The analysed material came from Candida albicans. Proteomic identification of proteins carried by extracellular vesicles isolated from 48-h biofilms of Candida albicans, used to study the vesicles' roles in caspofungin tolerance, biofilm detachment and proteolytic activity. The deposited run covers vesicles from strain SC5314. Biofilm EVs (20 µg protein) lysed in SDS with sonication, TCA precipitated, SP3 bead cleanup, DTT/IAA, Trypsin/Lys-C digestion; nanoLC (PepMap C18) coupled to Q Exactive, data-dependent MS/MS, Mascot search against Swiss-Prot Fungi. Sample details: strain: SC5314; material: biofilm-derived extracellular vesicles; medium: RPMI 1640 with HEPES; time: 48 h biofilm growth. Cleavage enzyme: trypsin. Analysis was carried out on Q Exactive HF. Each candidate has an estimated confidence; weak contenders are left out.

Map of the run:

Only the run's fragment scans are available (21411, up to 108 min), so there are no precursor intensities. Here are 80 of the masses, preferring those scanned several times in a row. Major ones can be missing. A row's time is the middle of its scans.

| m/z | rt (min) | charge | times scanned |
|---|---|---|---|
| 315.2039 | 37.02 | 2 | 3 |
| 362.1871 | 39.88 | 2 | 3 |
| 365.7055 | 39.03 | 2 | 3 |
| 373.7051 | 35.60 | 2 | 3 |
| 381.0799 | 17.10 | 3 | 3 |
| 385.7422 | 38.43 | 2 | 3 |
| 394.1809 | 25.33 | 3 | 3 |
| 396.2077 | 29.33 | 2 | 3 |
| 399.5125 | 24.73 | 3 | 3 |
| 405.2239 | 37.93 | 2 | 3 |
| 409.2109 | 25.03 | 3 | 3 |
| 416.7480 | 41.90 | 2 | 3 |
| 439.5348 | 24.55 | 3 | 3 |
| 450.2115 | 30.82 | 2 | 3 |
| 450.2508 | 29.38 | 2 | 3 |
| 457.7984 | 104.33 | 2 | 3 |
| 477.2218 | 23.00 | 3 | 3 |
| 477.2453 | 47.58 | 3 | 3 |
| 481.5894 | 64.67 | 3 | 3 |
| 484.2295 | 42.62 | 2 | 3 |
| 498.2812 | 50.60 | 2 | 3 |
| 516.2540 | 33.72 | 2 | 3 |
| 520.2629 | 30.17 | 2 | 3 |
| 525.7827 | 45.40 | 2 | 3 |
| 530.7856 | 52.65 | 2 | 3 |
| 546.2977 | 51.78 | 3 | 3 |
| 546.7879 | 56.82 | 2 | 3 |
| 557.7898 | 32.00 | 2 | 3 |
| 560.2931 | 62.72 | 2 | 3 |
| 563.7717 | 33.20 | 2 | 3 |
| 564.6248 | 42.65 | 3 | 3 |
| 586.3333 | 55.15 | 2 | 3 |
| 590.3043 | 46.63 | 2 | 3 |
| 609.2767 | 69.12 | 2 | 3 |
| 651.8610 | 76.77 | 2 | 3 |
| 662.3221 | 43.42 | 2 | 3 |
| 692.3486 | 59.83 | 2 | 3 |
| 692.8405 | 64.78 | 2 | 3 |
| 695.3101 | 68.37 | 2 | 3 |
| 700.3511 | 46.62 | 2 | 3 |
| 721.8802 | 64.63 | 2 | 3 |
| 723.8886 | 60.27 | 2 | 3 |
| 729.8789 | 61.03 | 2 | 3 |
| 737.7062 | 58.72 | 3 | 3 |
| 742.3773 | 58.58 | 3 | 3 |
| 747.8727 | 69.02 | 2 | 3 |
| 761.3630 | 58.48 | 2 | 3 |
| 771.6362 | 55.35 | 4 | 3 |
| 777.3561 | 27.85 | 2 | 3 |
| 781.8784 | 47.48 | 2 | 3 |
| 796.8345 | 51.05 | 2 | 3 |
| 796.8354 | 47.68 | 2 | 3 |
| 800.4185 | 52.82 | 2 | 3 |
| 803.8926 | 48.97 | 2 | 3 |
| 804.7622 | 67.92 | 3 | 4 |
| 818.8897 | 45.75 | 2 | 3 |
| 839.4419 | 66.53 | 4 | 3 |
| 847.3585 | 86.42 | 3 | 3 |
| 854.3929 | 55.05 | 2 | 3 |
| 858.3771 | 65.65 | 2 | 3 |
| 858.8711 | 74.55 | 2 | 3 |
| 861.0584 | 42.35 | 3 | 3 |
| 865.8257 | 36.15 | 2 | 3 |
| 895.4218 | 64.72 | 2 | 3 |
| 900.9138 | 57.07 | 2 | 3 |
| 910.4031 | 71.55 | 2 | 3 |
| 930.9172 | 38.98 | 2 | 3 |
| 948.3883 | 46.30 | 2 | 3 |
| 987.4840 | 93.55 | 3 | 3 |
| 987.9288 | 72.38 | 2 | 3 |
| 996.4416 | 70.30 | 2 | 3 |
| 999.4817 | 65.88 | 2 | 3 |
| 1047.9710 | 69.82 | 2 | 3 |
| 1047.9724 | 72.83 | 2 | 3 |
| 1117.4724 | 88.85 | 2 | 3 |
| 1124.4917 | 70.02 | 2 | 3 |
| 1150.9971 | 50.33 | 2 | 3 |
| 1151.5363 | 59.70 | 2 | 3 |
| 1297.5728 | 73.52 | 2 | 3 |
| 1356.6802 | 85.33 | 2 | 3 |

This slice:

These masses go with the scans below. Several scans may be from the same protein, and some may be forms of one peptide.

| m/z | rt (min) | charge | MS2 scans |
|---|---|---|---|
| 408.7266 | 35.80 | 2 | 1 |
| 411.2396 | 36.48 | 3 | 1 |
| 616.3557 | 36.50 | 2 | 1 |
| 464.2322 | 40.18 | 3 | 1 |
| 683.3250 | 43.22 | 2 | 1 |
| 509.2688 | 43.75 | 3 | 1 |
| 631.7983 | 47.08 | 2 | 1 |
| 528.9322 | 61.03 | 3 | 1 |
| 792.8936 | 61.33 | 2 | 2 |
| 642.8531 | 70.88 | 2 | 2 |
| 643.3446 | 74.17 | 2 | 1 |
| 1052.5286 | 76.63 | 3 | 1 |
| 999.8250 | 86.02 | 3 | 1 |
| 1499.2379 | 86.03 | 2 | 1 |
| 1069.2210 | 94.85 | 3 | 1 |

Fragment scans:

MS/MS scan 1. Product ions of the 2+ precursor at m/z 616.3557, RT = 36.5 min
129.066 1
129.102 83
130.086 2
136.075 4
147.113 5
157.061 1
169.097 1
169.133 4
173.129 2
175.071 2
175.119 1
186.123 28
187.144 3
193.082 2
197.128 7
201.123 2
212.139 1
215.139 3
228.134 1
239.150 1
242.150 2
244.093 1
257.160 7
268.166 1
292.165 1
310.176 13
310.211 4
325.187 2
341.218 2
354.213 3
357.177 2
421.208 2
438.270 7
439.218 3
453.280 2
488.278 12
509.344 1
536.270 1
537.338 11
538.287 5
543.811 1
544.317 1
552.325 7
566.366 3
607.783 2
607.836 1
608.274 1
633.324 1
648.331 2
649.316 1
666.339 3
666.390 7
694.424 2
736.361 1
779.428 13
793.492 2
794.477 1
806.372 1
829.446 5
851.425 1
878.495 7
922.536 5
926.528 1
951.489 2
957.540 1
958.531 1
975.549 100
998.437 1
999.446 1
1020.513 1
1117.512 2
Best match: AGKPVIQVEYK, probability 99%
From: Heat shock protein HSP70 (HSP70, P41797)
Peak labels:
y8: 975.549
y1-H2O: 129.102
internal-GK: 186.123
y6: 779.428
y2: 310.176
y8++: 488.278
internal-PVIQV: 537.338
internal-PVIQ: 438.270
b3: 257.160
y9++: 552.325
y7: 878.495
internal-PV: 197.128
y4: 538.287
b9: 922.536
y1: 147.113
imm. Y: 136.075
internal-PVI: 310.211
internal-PV-CO: 169.133
b6: 566.366
y5: 666.339
y3: 439.218
b4: 354.213
y3-H2O: 421.208
internal-VIQ: 341.218
internal-IQ: 242.150
y1-NH3: 130.086
b7: 694.424
b8: 793.492
internal-QVE: 357.177
y5-H2O: 648.331
b5: 453.280
y2-H2O: 292.165
b3-H2O: 239.150
b2: 129.066
precursor-NH3++: 607.836
y5-NH3: 649.316
y9-NH3++ isotope: 544.317
y8-NH3: 958.531
y8-H2O: 957.540
internal-QV: 228.134
y9-NH3++: 543.811

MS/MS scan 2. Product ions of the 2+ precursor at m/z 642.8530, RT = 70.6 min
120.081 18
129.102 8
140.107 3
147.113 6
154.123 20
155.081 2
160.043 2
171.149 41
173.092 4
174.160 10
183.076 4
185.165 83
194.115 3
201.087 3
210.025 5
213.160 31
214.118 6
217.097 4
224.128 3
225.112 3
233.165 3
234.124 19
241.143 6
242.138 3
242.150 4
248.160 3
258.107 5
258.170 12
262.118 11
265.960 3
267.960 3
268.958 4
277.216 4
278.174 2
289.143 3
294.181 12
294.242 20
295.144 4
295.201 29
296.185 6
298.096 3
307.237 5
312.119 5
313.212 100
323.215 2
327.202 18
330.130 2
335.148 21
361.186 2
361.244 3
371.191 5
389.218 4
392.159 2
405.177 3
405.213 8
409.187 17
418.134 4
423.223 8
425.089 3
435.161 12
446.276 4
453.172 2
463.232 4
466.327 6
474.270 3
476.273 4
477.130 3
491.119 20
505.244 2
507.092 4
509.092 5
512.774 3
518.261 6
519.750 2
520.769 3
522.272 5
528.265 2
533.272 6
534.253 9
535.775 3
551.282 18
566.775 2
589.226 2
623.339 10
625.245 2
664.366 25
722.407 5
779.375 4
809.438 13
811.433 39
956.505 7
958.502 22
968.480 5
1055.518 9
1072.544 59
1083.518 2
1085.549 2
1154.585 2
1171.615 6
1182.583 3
Best match: LVNFFIQEFK, probability 99%
From: Heat shock protein HSP70 (HSP70, P41797) (or a close relative)
Peak labels:
a2: 185.165
y8: 1072.544
y6: 811.433
b2: 213.160
y5: 664.366
y7: 958.502
imm. F: 120.081
y4: 551.282
b3: 327.202
internal-NFF: 409.187
y2: 294.181
y4-NH3: 534.253
y8-NH3: 1055.518
y3: 423.223
y3-H2O: 405.213
y1-H2O: 129.102
y9: 1171.615
internal-FIQE: 518.261
y4-H2O: 533.272
y1: 147.113
internal-NFFI: 522.272
internal-IQE: 371.191
a4: 446.276
internal-FIQ: 389.218
b4: 474.270
internal-QEF: 405.177
y9-NH3: 1154.585
y8-NH3++: 528.265
internal-VNF: 361.186

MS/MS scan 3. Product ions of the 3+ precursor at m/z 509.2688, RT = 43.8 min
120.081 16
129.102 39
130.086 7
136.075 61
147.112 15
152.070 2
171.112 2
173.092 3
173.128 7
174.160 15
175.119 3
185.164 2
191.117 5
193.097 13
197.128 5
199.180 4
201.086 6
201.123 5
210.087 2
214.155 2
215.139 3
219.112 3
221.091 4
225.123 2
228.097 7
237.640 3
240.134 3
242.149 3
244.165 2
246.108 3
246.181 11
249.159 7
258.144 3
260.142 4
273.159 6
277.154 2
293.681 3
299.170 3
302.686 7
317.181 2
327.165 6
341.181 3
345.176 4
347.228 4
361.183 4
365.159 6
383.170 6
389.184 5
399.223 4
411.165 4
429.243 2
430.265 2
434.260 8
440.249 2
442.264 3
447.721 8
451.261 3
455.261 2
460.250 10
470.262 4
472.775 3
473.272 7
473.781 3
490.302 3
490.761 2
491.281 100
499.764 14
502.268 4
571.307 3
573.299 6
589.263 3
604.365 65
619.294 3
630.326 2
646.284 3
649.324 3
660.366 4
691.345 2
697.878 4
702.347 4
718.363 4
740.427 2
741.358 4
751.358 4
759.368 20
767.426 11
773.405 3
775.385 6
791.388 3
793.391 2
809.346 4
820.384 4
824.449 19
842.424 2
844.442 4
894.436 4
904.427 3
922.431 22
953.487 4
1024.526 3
Best match: MKEIAEGYLGSTVK, probability 99%
From: Heat shock protein HSP70 (HSP70, P41797)
Peak labels:
y5: 491.281
y6: 604.365
imm. Y: 136.075
y1-H2O: 129.102
b8: 922.431
b7: 759.368
y8: 824.449
y1: 147.112
internal-GY-CO: 193.097
y7: 767.426
y2: 246.181
y4: 434.260
internal-YL-CO: 249.159
y1-NH3: 130.086
internal-TV-CO: 173.128
y6++: 302.686
internal-GST-H2O: 228.097
y5-H2O: 473.272
internal-AE: 201.086
b5: 573.299
b3: 389.184
internal-TV: 201.123
y13++: 697.878
b7-H2O: 741.358
y9: 953.487
internal-GSTV: 345.176
internal-GY: 221.091
b4: 502.268
a8: 894.436
b2: 260.142
b6: 702.347
y3: 347.228
internal-KEIA: 442.264
internal-KE: 258.144
internal-GST: 246.108
internal-AE-CO: 173.092
internal-KE-H2O: 240.134
y10: 1024.526
b8-H2O: 904.427
y6-H2O++: 293.681
internal-YL: 277.154
internal-LG: 171.112

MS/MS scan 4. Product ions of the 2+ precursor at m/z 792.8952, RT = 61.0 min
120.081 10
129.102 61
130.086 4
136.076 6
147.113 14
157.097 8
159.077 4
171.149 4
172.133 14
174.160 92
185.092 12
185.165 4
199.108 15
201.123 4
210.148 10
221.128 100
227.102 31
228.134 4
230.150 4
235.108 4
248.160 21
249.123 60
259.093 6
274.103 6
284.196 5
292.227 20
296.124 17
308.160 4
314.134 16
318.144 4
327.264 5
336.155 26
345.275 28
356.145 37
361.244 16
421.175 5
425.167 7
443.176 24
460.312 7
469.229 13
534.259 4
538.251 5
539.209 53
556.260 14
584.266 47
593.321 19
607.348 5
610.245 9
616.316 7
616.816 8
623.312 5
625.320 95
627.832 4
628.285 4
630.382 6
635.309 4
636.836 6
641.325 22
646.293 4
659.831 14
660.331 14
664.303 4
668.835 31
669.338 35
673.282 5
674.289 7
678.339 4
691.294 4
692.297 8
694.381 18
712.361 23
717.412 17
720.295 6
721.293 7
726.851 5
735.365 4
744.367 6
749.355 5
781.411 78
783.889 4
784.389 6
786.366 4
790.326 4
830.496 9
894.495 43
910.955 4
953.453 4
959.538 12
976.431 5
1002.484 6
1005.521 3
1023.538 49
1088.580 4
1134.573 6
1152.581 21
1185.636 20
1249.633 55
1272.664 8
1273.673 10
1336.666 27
Best match: TFSPEEISSM[Oxidation]VLTK, probability 99%
From: Heat shock protein HSP70 (HSP70, P41797)
Peak labels:
a2: 221.128
y11++: 625.320
y7: 781.411
y1-H2O: 129.102
b2: 249.123
y11: 1249.633
y9: 1023.538
y8: 894.495
internal-PEE: 356.145
y12++ isotope: 669.338
internal-PE: 227.102
y12++: 668.835
y12: 1336.666
b3: 336.155
internal-SPEE: 443.176
y10: 1152.581
y2: 248.160
y11-CH4SO: 1185.636
y11-CH4SO++: 593.321
y6: 694.381
y7-CH4SO: 717.412
internal-SPE-H2O: 296.124
internal-SPE: 314.134
y3: 361.244
internal-PE-CO: 199.108
y12-H2O++ isotope: 660.331
internal-PEEIS: 556.260
y12-H2O++: 659.831
y1: 147.113
internal-PEEI: 469.229
y9-CH4SO: 959.538
internal-SP: 185.092
y12-CH4SO isotope: 1273.673
imm. F: 120.081
y8-CH4SO: 830.496
y12-CH4SO: 1272.664
y11-H2O++ isotope: 616.816
internal-SP-CO: 157.097
y4: 460.312
y11-H2O++: 616.316
precursor-H2O++ isotope: 784.389
y12-CH4SO++: 636.836
internal-EE: 259.093
y10-H2O: 1134.573
y6-CH4SO: 630.382
b6-H2O: 673.282
internal-SSM[Oxidation]V: 421.175
y5: 607.348
internal-FS: 235.108
internal-IS: 201.123
b7-H2O: 786.366
b3-H2O: 318.144
y1-NH3: 130.086
precursor-H2O++: 783.889
y10-CH4SO: 1088.580
y2-H2O: 230.150
a3: 308.160
b6: 691.294
y9-H2O: 1005.521

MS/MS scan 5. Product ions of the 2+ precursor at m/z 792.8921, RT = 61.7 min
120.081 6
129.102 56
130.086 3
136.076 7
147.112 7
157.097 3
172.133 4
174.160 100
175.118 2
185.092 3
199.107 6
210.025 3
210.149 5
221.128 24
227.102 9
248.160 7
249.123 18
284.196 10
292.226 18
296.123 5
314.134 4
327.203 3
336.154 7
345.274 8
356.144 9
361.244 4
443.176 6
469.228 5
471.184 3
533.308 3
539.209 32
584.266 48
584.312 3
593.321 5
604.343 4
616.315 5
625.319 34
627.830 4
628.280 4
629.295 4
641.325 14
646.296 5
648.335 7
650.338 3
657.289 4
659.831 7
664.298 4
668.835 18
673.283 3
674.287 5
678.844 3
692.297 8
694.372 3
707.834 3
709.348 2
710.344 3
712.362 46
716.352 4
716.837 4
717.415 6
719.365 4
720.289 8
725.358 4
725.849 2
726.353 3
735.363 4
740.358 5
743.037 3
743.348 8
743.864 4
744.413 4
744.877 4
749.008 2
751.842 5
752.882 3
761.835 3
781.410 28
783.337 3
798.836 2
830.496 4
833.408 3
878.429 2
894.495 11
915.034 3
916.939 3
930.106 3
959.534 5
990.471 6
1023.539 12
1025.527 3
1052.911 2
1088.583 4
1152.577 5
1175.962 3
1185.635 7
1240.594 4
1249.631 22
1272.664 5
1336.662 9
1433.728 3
The same precursor as scan 4. Recurring here: that scan's y7, y8, y9, y10, y11, y11++, y12 and y12++.
Best match: TFSPEEISSM[Oxidation]VLTK, probability 99%
From: Heat shock protein HSP70 (HSP70, P41797)
Peak labels:
y1-H2O: 129.102
y11++: 625.319
y7: 781.410
a2: 221.128
y11: 1249.631
b2: 249.123
y12++: 668.835
y9: 1023.539
y8: 894.495
y12: 1336.662
internal-PEE: 356.144
y12-H2O++: 659.831
b3: 336.154
y11-CH4SO: 1185.635
y2: 248.160
y1: 147.112
imm. F: 120.081
y7-CH4SO: 717.415
internal-SPEE: 443.176
y10: 1152.577
internal-SPE-H2O: 296.123
y12-CH4SO: 1272.664
y11-CH4SO++: 593.321
internal-PEEI: 469.228
y11-H2O++: 616.315
y9-CH4SO: 959.534
y8-CH4SO: 830.496
y3: 361.244
y10-CH4SO: 1088.583
internal-SPE: 314.134
b6-H2O: 673.283
y6: 694.372
y1-NH3: 130.086

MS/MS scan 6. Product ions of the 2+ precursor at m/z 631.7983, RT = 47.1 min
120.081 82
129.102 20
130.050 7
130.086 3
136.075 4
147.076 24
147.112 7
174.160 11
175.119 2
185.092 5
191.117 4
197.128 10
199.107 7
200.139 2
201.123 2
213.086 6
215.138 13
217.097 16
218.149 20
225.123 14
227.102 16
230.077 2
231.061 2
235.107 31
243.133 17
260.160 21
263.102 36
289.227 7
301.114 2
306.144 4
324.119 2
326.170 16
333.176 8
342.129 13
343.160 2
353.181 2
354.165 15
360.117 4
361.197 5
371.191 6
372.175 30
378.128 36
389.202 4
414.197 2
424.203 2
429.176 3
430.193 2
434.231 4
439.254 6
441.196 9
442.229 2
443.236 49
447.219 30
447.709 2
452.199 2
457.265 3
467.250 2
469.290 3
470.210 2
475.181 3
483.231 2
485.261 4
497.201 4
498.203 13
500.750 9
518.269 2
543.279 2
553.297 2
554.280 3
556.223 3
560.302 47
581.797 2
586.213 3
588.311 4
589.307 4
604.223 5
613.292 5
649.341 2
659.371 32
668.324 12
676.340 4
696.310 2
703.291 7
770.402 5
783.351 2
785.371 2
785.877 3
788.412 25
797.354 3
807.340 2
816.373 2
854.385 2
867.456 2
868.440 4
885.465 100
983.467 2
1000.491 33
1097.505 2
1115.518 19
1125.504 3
Best match: FDDPEVINDAK, probability 99%
From: Heat shock protein HSP70 (HSP70, P41797)
Peak labels:
y8: 885.465
imm. F: 120.081
y8++: 443.236
y5: 560.302
b3: 378.128
b2: 263.102
y9: 1000.491
y6: 659.371
a2: 235.107
y4: 447.219
y7: 788.412
y2: 218.149
y1-H2O: 129.102
y10: 1115.518
internal-PE: 227.102
internal-PEV: 326.170
internal-DPE: 342.129
internal-PEVIND: 668.324
internal-DPEV: 441.196
y9++: 500.750
y3: 333.176
y1: 147.112
internal-PE-CO: 199.107
b6: 703.291
internal-DP: 213.086
internal-PEVI: 439.254
internal-DP-CO: 185.092
y7-H2O: 770.402
b5: 604.223
y8-NH3: 868.440
y8-H2O++: 434.231
b3-H2O: 360.117
y1-NH3: 130.086
b5-H2O: 586.213
b4: 475.181
y5-NH3: 543.279
y8-H2O: 867.456
y2-H2O: 200.139
internal-INDA: 414.197
internal-NDA: 301.114
y4-NH3: 430.193
y2-NH3: 201.123
internal-PEVIN: 553.297
y9-NH3: 983.467
internal-DD: 231.061
internal-ND: 230.077
internal-IND: 343.160
internal-VIND: 442.229
internal-DPE-H2O: 324.119
b7: 816.373
y10-H2O: 1097.505

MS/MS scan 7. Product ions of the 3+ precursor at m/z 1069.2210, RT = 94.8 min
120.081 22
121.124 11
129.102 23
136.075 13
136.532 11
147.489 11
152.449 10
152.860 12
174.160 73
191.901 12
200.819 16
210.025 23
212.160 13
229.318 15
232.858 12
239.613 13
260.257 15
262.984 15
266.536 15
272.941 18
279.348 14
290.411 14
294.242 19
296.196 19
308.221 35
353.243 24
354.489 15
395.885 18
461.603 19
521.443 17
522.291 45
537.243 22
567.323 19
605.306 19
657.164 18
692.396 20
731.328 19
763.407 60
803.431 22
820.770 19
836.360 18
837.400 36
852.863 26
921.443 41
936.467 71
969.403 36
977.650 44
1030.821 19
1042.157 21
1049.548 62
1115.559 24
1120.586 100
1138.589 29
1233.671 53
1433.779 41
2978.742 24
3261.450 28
Best match: GEHNVLIFDLGGGTFDVSLLAIDEGIFEVK via the M+1 peak, probability 90%
From: Heat shock protein HSP70 (HSP70, P41797)
Peak labels:
y10: 1120.586
y8: 936.467
y9: 1049.548
b7: 763.407
y11: 1233.671
y4: 522.291
y13: 1433.779
b18-NH3++: 921.443
b10: 1138.589
y1-H2O: 129.102
imm. F: 120.081
b5: 537.243
y7-H2O: 803.431
y6: 692.396

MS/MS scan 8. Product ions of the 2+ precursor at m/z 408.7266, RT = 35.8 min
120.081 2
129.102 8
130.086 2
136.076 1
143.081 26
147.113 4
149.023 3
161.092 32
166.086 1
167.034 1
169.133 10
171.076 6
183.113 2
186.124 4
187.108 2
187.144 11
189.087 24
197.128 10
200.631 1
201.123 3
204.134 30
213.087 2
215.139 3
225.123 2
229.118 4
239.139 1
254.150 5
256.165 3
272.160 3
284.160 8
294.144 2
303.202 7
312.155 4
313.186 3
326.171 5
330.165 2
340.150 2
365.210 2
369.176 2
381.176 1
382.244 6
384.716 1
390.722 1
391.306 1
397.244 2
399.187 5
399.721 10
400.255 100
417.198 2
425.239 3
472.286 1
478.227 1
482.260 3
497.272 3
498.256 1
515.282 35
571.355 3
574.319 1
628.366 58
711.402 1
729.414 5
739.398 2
Best match: STLDPVGK, probability 99%
From: Heat shock protein HSP70 (HSP70, P41797)
Peak labels:
y4: 400.255
y6: 628.366
y5: 515.282
a2: 161.092
y2: 204.134
b2: 189.087
internal-TL-CO: 187.144
internal-PV: 197.128
precursor-H2O++: 399.721
internal-PV-CO: 169.133
y1-H2O: 129.102
b3-H2O: 284.160
y3: 303.202
y4-H2O: 382.244
b2-H2O: 171.076
y7: 729.414
b4-H2O: 399.187
internal-LDP: 326.171
internal-PVG: 254.150
internal-LD: 229.118
internal-DPV: 312.155
y2-H2O: 186.124
y1: 147.113
internal-TL: 215.139
y5-H2O: 497.272
internal-LDPV: 425.239
internal-LD-CO: 201.123
internal-DPVG: 369.176
y1-NH3: 130.086
internal-TLD: 330.165
internal-DP: 213.087
y7++: 365.210
y2-NH3: 187.108
b4: 417.198
y4++: 200.631
y5-NH3: 498.256
y7-H2O: 711.402

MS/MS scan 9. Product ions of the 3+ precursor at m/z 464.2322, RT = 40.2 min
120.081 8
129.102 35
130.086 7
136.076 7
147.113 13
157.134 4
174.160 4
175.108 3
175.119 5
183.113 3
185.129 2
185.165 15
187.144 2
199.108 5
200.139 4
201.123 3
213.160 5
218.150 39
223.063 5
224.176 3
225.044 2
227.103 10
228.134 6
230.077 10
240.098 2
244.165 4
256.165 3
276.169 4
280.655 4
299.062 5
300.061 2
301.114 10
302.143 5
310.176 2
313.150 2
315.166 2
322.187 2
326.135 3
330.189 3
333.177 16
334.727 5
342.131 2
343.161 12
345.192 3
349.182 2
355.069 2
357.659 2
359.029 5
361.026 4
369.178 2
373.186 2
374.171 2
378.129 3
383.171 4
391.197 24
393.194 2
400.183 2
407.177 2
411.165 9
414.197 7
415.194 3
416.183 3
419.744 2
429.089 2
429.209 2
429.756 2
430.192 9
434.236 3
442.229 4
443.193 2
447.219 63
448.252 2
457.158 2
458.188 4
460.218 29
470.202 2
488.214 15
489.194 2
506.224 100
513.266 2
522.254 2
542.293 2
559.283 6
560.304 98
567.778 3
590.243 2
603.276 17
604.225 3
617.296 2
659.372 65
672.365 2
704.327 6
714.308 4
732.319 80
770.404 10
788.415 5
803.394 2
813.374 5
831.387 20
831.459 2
Against scan 6, this peptide measures about 128.09 Da heavier. The peaks in common include scan 6's y1, y2, y3, y4, y5, y6 and y7. Moved by the same mass: scan 6's b2 to 391.197 (b3 here), b3 to 506.224 (b4 here), b4 to 603.276 (b5 here), b5 to 732.319 (b6 here), b6 to 831.387 (b7 here).
Best match: KFDDPEVINDAK, probability 99%
From: Heat shock protein HSP70 (HSP70, P41797)
Peak labels:
b4: 506.224
y5: 560.304
b6: 732.319
y6: 659.372
y4: 447.219
y2: 218.150
y1-H2O: 129.102
b3: 391.197
b7: 831.387
b5: 603.276
y3: 333.177
b4-H2O: 488.214
internal-VI-CO: 185.165
y1: 147.113
internal-IND: 343.161
y7-H2O: 770.404
internal-PE: 227.103
internal-NDA: 301.114
internal-ND: 230.077
y4-NH3: 430.192
imm. F: 120.081
internal-INDA: 414.197
y1-NH3: 130.086
internal-IN: 228.134
a6: 704.327
y7: 788.415
internal-VI: 213.160
internal-PE-CO: 199.108
b5++: 302.143
b7-H2O: 813.374
y2-H2O: 200.139
b6-H2O: 714.308
b2: 276.169
internal-VIND: 442.229
y5++: 280.655
internal-FDD: 378.129
y8-H2O++: 434.236
y6++: 330.189
y2-NH3: 201.123
b3-H2O: 373.186
y4-H2O: 429.209
internal-DDPE: 457.158
a7: 803.394
b3-NH3: 374.171
y5-H2O: 542.293
internal-DPE: 342.131
b4-NH3: 489.194
b6-H2O++: 357.659
y3-H2O: 315.166

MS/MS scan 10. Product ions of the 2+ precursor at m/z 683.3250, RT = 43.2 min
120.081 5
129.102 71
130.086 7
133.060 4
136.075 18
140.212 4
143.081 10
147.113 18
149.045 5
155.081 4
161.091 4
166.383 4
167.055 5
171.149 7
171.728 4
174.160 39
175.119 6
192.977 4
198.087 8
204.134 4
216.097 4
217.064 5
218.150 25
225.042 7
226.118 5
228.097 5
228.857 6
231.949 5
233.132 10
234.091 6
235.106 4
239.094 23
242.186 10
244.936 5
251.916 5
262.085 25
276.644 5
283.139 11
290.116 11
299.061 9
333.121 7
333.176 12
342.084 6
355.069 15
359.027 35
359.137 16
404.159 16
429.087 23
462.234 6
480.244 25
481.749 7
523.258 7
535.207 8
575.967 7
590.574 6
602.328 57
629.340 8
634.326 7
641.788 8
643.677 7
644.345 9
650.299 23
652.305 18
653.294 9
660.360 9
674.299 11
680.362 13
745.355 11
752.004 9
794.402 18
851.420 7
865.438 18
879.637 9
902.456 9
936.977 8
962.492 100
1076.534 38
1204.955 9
Best match: AAM[Oxidation]NPANTVFDAK, probability 99%
From: Heat shock protein HSP70 (HSP70, P41797) (or a close relative)
Peak labels:
y9: 962.492
y1-H2O: 129.102
y10: 1076.534
y2: 218.150
y4: 480.244
y7: 794.402
y8: 865.438
y1: 147.113
internal-M[Oxidation]NP: 359.137
b4: 404.159
y6: 680.362
y3: 333.176
b3: 290.116
internal-NPA: 283.139
b2: 143.081
y9++: 481.749
internal-AM[Oxidation]N: 333.121
y1-NH3: 130.086
y4-H2O: 462.234
b3-CH4SO: 226.118
imm. F: 120.081

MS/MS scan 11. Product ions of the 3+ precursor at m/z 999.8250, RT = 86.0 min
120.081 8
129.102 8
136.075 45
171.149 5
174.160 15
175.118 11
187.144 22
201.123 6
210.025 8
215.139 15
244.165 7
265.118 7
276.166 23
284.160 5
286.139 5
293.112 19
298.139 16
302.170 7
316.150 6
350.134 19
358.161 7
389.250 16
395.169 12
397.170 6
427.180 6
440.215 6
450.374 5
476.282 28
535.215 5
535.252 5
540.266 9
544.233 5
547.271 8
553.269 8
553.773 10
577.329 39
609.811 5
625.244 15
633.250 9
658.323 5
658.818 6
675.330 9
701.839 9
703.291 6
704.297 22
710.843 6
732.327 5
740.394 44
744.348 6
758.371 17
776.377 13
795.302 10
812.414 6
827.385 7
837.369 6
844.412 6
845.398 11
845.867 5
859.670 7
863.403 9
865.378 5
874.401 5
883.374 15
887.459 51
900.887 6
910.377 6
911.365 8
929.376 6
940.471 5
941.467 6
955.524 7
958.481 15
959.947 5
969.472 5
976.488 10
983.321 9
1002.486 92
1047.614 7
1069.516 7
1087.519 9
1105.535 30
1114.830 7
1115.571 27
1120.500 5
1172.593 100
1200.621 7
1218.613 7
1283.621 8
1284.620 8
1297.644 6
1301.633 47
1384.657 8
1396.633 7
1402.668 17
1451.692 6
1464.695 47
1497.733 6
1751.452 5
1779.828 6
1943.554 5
Best match: TLSSSAQTSIEIDSLYEGIDFYTSITR, probability 99%
From: Heat shock protein HSP70 (HSP70, P41797) (or a close relative)
Peak labels:
y10: 1172.593
y8: 1002.486
y7: 887.459
y12: 1464.695
y11: 1301.633
imm. Y: 136.075
y6: 740.394
y5: 577.329
b11: 1105.535
y4: 476.282
y9: 1115.571
y2: 276.166
a2: 187.144
internal-YEG: 350.134
internal-YE: 293.112
b14-H2O: 1402.668
b8-H2O: 758.371
internal-IDS-H2O: 298.139
y3: 389.250
b2: 215.139
b10-H2O: 958.481
b8: 776.377
b9-H2O: 845.398
y1: 175.118
b10: 976.488
b9: 863.403
b7: 675.330
b11-H2O: 1087.519
y11-H2O isotope: 1284.620
b6: 547.271
imm. F: 120.081
y11-H2O: 1283.621
b3: 302.170
internal-YT: 265.118
b12: 1218.613
internal-EID: 358.161
y15: 1779.828
internal-LS: 201.123
internal-IDS: 316.150
internal-GID: 286.139
b3-H2O: 284.160

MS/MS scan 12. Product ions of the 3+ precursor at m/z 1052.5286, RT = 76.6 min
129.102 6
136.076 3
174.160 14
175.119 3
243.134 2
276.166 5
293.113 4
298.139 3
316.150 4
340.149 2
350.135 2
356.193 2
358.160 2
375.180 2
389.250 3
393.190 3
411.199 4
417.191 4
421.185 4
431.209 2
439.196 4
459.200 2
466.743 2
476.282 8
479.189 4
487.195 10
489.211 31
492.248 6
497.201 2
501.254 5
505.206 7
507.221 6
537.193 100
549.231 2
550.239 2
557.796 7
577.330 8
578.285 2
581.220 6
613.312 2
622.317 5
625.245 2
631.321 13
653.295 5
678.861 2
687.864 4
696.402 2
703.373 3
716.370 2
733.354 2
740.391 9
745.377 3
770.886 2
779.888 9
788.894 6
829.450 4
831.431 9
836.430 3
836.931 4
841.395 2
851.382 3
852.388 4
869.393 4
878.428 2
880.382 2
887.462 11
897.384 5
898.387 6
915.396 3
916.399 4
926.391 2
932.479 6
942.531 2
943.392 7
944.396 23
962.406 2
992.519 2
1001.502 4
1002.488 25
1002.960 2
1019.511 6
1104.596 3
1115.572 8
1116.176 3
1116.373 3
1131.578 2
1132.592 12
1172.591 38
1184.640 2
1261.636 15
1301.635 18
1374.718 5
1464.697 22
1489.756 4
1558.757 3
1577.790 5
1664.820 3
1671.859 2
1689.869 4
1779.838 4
Best match: RTLSSSAQTSIEIDSLYEGIDFYTSITR via the M+2 peak, probability 99%
From: Heat shock protein HSP70 (HSP70, P41797) (or a close relative)
Peak labels:
y10: 1172.591
y8: 1002.488
y12: 1464.697
y11: 1301.635
b12: 1261.636
b12++: 631.321
b11: 1132.592
y7: 887.462
y6: 740.391
b15-H2O++: 779.888
b8: 831.431
y5: 577.330
y4: 476.282
y9: 1115.572
b11-H2O++: 557.796
b15++: 788.894
b9: 932.479
b10: 1019.511
y2: 276.166
b13: 1374.718
b10-H2O++: 501.254
b12-H2O++: 622.317
y13: 1577.790
b16: 1689.869
y15: 1779.838
b16-H2O++ isotope: 836.931
internal-IDS: 316.150
b14: 1489.756
b13++: 687.864
b10-H2O: 1001.502
internal-YE: 293.113
b16-H2O++: 836.430
y3: 389.250
b7: 703.373
internal-IDS-H2O: 298.139
b15-H2O: 1558.757
imm. Y: 136.076
y1: 175.119
y14: 1664.820
a11: 1104.596
b14++: 745.377
internal-IE: 243.134
b9++: 466.743
b16-H2O: 1671.859
internal-EID: 358.160
internal-EID-H2O: 340.149
y10-NH3++: 578.285
b13-H2O++: 678.861
internal-YEG: 350.135

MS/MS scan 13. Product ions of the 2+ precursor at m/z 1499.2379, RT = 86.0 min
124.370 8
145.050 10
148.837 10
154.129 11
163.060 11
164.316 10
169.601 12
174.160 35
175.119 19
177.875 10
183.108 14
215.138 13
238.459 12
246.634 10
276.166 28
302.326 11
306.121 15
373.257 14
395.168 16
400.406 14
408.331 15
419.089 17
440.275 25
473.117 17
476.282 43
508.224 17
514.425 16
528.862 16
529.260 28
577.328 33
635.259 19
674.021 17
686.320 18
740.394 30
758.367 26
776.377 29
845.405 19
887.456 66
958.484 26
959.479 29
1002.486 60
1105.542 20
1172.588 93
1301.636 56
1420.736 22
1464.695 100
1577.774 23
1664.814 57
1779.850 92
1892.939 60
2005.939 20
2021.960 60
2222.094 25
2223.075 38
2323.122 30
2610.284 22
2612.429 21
The same neutral mass as scan 11, at another charge and at about the same time. Shared peaks include that scan's y5, y6, y7, y8, y10, y11, y12 and y15.
Best match: TLSSSAQTSIEIDSLYEGIDFYTSITR, probability 99%
From: Heat shock protein HSP70 (HSP70, P41797) (or a close relative)
Peak labels:
y12: 1464.695
y10: 1172.588
y15: 1779.850
y7: 887.456
y16: 1892.939
y17: 2021.960
y8: 1002.486
y14: 1664.814
y11: 1301.636
y4: 476.282
y5: 577.328
y6: 740.394
y20: 2323.122
b10-NH3: 959.479
b8: 776.377
b6-H2O: 529.260
y2: 276.166
b10-H2O: 958.484
b8-H2O: 758.367
y19: 2222.094
y13: 1577.774
b11: 1105.542
b9-H2O: 845.405
y1: 175.119
b2: 215.138

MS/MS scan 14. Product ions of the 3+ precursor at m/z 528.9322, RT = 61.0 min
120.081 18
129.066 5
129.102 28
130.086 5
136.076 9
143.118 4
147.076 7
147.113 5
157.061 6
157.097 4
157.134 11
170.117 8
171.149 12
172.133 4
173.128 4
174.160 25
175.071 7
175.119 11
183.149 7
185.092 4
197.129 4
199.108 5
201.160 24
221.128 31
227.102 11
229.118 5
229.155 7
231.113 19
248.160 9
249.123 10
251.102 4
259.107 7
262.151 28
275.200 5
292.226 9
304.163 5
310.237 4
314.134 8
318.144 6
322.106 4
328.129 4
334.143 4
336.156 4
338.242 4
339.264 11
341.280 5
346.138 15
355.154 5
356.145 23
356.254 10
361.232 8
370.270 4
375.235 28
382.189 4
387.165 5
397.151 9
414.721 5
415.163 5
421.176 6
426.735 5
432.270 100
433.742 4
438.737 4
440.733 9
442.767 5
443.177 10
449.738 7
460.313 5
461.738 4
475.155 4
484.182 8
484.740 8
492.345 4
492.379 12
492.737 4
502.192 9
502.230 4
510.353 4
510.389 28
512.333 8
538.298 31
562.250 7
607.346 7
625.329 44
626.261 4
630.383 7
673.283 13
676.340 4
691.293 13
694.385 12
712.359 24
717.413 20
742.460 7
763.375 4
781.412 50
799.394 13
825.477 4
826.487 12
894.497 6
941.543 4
Same neutral mass as scan 4, in a different charge state and at about the same time. Shared peaks include that scan's b6, y1, y2, y4, y5, y6, y7 and y8.
Best match: TFSPEEISSM[Oxidation]VLTK, probability 99%
From: Heat shock protein HSP70 (HSP70, P41797)
Peak labels:
y7: 781.412
a2: 221.128
y1-H2O: 129.102
internal-PEE: 356.145
y7-CH4SO: 717.413
b2-H2O: 231.113
imm. F: 120.081
b6: 691.293
b6-H2O: 673.283
y6: 694.385
b2: 249.123
internal-SPEE: 443.177
y2: 248.160
internal-SPE: 314.134
b5: 562.250
y6-CH4SO: 630.383
y5: 607.346
b3-H2O: 318.144
internal-SSM[Oxidation]V: 421.176
y8: 894.497
y1: 147.113
y1-NH3: 130.086
y4: 460.313
internal-SM[Oxidation]V: 334.143
internal-SSM[Oxidation]: 322.106
b3: 336.156

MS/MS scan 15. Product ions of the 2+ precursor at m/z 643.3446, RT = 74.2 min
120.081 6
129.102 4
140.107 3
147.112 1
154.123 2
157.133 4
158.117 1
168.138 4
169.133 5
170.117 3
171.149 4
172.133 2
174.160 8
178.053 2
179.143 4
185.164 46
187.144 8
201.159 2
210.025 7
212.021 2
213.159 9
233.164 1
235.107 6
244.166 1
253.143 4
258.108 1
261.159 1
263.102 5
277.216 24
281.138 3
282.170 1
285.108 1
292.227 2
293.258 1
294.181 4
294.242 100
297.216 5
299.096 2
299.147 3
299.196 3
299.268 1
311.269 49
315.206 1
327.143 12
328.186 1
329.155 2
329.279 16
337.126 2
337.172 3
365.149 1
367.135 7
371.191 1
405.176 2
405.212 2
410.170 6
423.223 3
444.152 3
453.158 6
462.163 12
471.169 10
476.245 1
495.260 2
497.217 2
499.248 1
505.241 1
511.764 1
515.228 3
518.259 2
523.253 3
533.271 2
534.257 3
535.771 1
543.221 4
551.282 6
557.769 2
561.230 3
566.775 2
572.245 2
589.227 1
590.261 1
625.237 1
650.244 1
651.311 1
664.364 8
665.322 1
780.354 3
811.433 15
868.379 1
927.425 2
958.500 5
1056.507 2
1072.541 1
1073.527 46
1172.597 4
Relative to scan 2, this peptide measures about 0.98 Da heavier. The peaks in common include that scan's b2, y1, y2, y3, y4, y5, y6 and y7. Moved by the same mass: that scan's b3 to 328.186, y8 to 1073.527, y9 to 1172.597.
Best match: LVN[Deamidated]FFIQEFK, probability 99%
From: Heat shock protein HSP70 (HSP70, P41797) (or a close relative)
Peak labels:
y8: 1073.527
a2: 185.164
y6: 811.433
b2: 213.159
y5: 664.364
internal-N[Deamidated]FF: 410.170
imm. F: 120.081
y4: 551.282
y7: 958.500
y1-H2O: 129.102
y9: 1172.597
y2: 294.181
internal-N[Deamidated]FFI: 523.253
y3: 423.223
y4-NH3: 534.257
internal-FIQE: 518.259
y3-H2O: 405.212
y8-NH3: 1056.507
y4-H2O: 533.271
internal-QEF: 405.176
y1: 147.112
internal-IQE: 371.191
b3: 328.186

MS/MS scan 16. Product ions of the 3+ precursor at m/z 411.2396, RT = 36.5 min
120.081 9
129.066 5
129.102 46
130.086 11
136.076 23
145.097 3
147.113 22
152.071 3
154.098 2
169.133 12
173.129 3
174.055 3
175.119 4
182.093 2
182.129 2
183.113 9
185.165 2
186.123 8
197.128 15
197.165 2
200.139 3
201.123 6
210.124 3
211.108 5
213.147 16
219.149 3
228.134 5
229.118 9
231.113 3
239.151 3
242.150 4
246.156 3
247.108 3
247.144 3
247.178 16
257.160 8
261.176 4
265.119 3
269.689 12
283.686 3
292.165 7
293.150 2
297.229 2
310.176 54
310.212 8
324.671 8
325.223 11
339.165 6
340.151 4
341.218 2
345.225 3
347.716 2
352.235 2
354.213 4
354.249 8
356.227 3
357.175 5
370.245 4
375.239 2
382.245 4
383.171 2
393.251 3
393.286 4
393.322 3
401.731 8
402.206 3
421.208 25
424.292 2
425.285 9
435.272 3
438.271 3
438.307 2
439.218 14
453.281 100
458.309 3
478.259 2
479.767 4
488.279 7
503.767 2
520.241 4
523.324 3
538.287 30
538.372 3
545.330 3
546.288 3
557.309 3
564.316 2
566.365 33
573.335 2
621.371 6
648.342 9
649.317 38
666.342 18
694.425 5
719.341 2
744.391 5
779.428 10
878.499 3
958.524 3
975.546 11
Same neutral mass as scan 1, in a different charge state and at about the same time. Recurring here: that scan's y2, y3, y4, y5, y6, y7, y8 and y8++.
Best match: AGKPVIQVEYK, probability 99%
From: Heat shock protein HSP70 (HSP70, P41797)
Peak labels:
b5: 453.281
y2: 310.176
y1-H2O: 129.102
y5-NH3: 649.317
b6: 566.365
y4: 538.287
y3-H2O: 421.208
imm. Y: 136.076
y1: 147.113
y5: 666.342
internal-PV: 197.128
y3: 439.218
internal-PV-CO: 169.133
y1-NH3: 130.086
internal-KPV: 325.223
y8: 975.546
y6: 779.428
b3-H2O++: 120.081
internal-VE: 229.118
a5: 425.285
b3: 257.160
internal-PVI: 310.212
internal-GK: 186.123
y5-H2O++: 324.671
y2-H2O: 292.165
y8++: 488.279
internal-VE-CO: 201.123
internal-QVE-H2O: 339.165
internal-QVE: 357.175
internal-QV: 228.134
b7: 694.425
y3-H2O++: 211.108
b2: 129.066
b4: 354.213
internal-GKPV: 382.245
internal-IQ: 242.150
internal-QVEY: 520.241
y8-NH3++: 479.767
y8-NH3: 958.524
b5-H2O: 435.272
a6: 538.372
internal-PVIQ: 438.271
internal-QV-CO: 200.139
y7: 878.499
b6++: 283.686
b3-H2O: 239.151
internal-KPVI: 438.307
internal-VIQ: 341.218
b7++: 347.716
y2-NH3: 293.150

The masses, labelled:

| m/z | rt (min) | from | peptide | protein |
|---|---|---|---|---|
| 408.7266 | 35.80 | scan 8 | STLDPVGK | HSP70 |
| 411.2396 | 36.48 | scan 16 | AGKPVIQVEYK | HSP70 |
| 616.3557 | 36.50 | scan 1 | AGKPVIQVEYK | HSP70 |
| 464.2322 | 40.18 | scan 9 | KFDDPEVINDAK | HSP70 |
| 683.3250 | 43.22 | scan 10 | AAM[Oxidation]NPANTVFDAK | HSP70 (or a close relative) |
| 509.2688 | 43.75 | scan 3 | MKEIAEGYLGSTVK | HSP70 |
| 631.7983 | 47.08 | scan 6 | FDDPEVINDAK | HSP70 |
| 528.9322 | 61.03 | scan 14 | TFSPEEISSM[Oxidation]VLTK | HSP70 |
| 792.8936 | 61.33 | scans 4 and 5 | TFSPEEISSM[Oxidation]VLTK | HSP70 |
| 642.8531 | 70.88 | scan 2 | LVNFFIQEFK | HSP70 (or a close relative) |
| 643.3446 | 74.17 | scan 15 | LVN[Deamidated]FFIQEFK | HSP70 (or a close relative) |
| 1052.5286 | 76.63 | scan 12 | RTLSSSAQTSIEIDSLYEGIDFYTSITR via the M+2 peak | HSP70 (or a close relative) |
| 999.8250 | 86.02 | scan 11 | TLSSSAQTSIEIDSLYEGIDFYTSITR | HSP70 (or a close relative) |
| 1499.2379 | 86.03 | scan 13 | TLSSSAQTSIEIDSLYEGIDFYTSITR | HSP70 (or a close relative) |
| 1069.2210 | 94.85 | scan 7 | GEHNVLIFDLGGGTFDVSLLAIDEGIFEVK via the M+1 peak | HSP70 |

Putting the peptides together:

- Scans 1, 2, 3, 4, 5, 6, 7, 8, 9, 10, 11, 12, 13, 14, 15 and 16: 11 peptides of Heat shock protein HSP70 (HSP70, P41797). These scans cover residues 57-69, 75-86, 96-106, 111-138, 190-219, 236-245, 271-298 and 311-318 of its 656 residues. 4 of the peptides could also come from a close relative.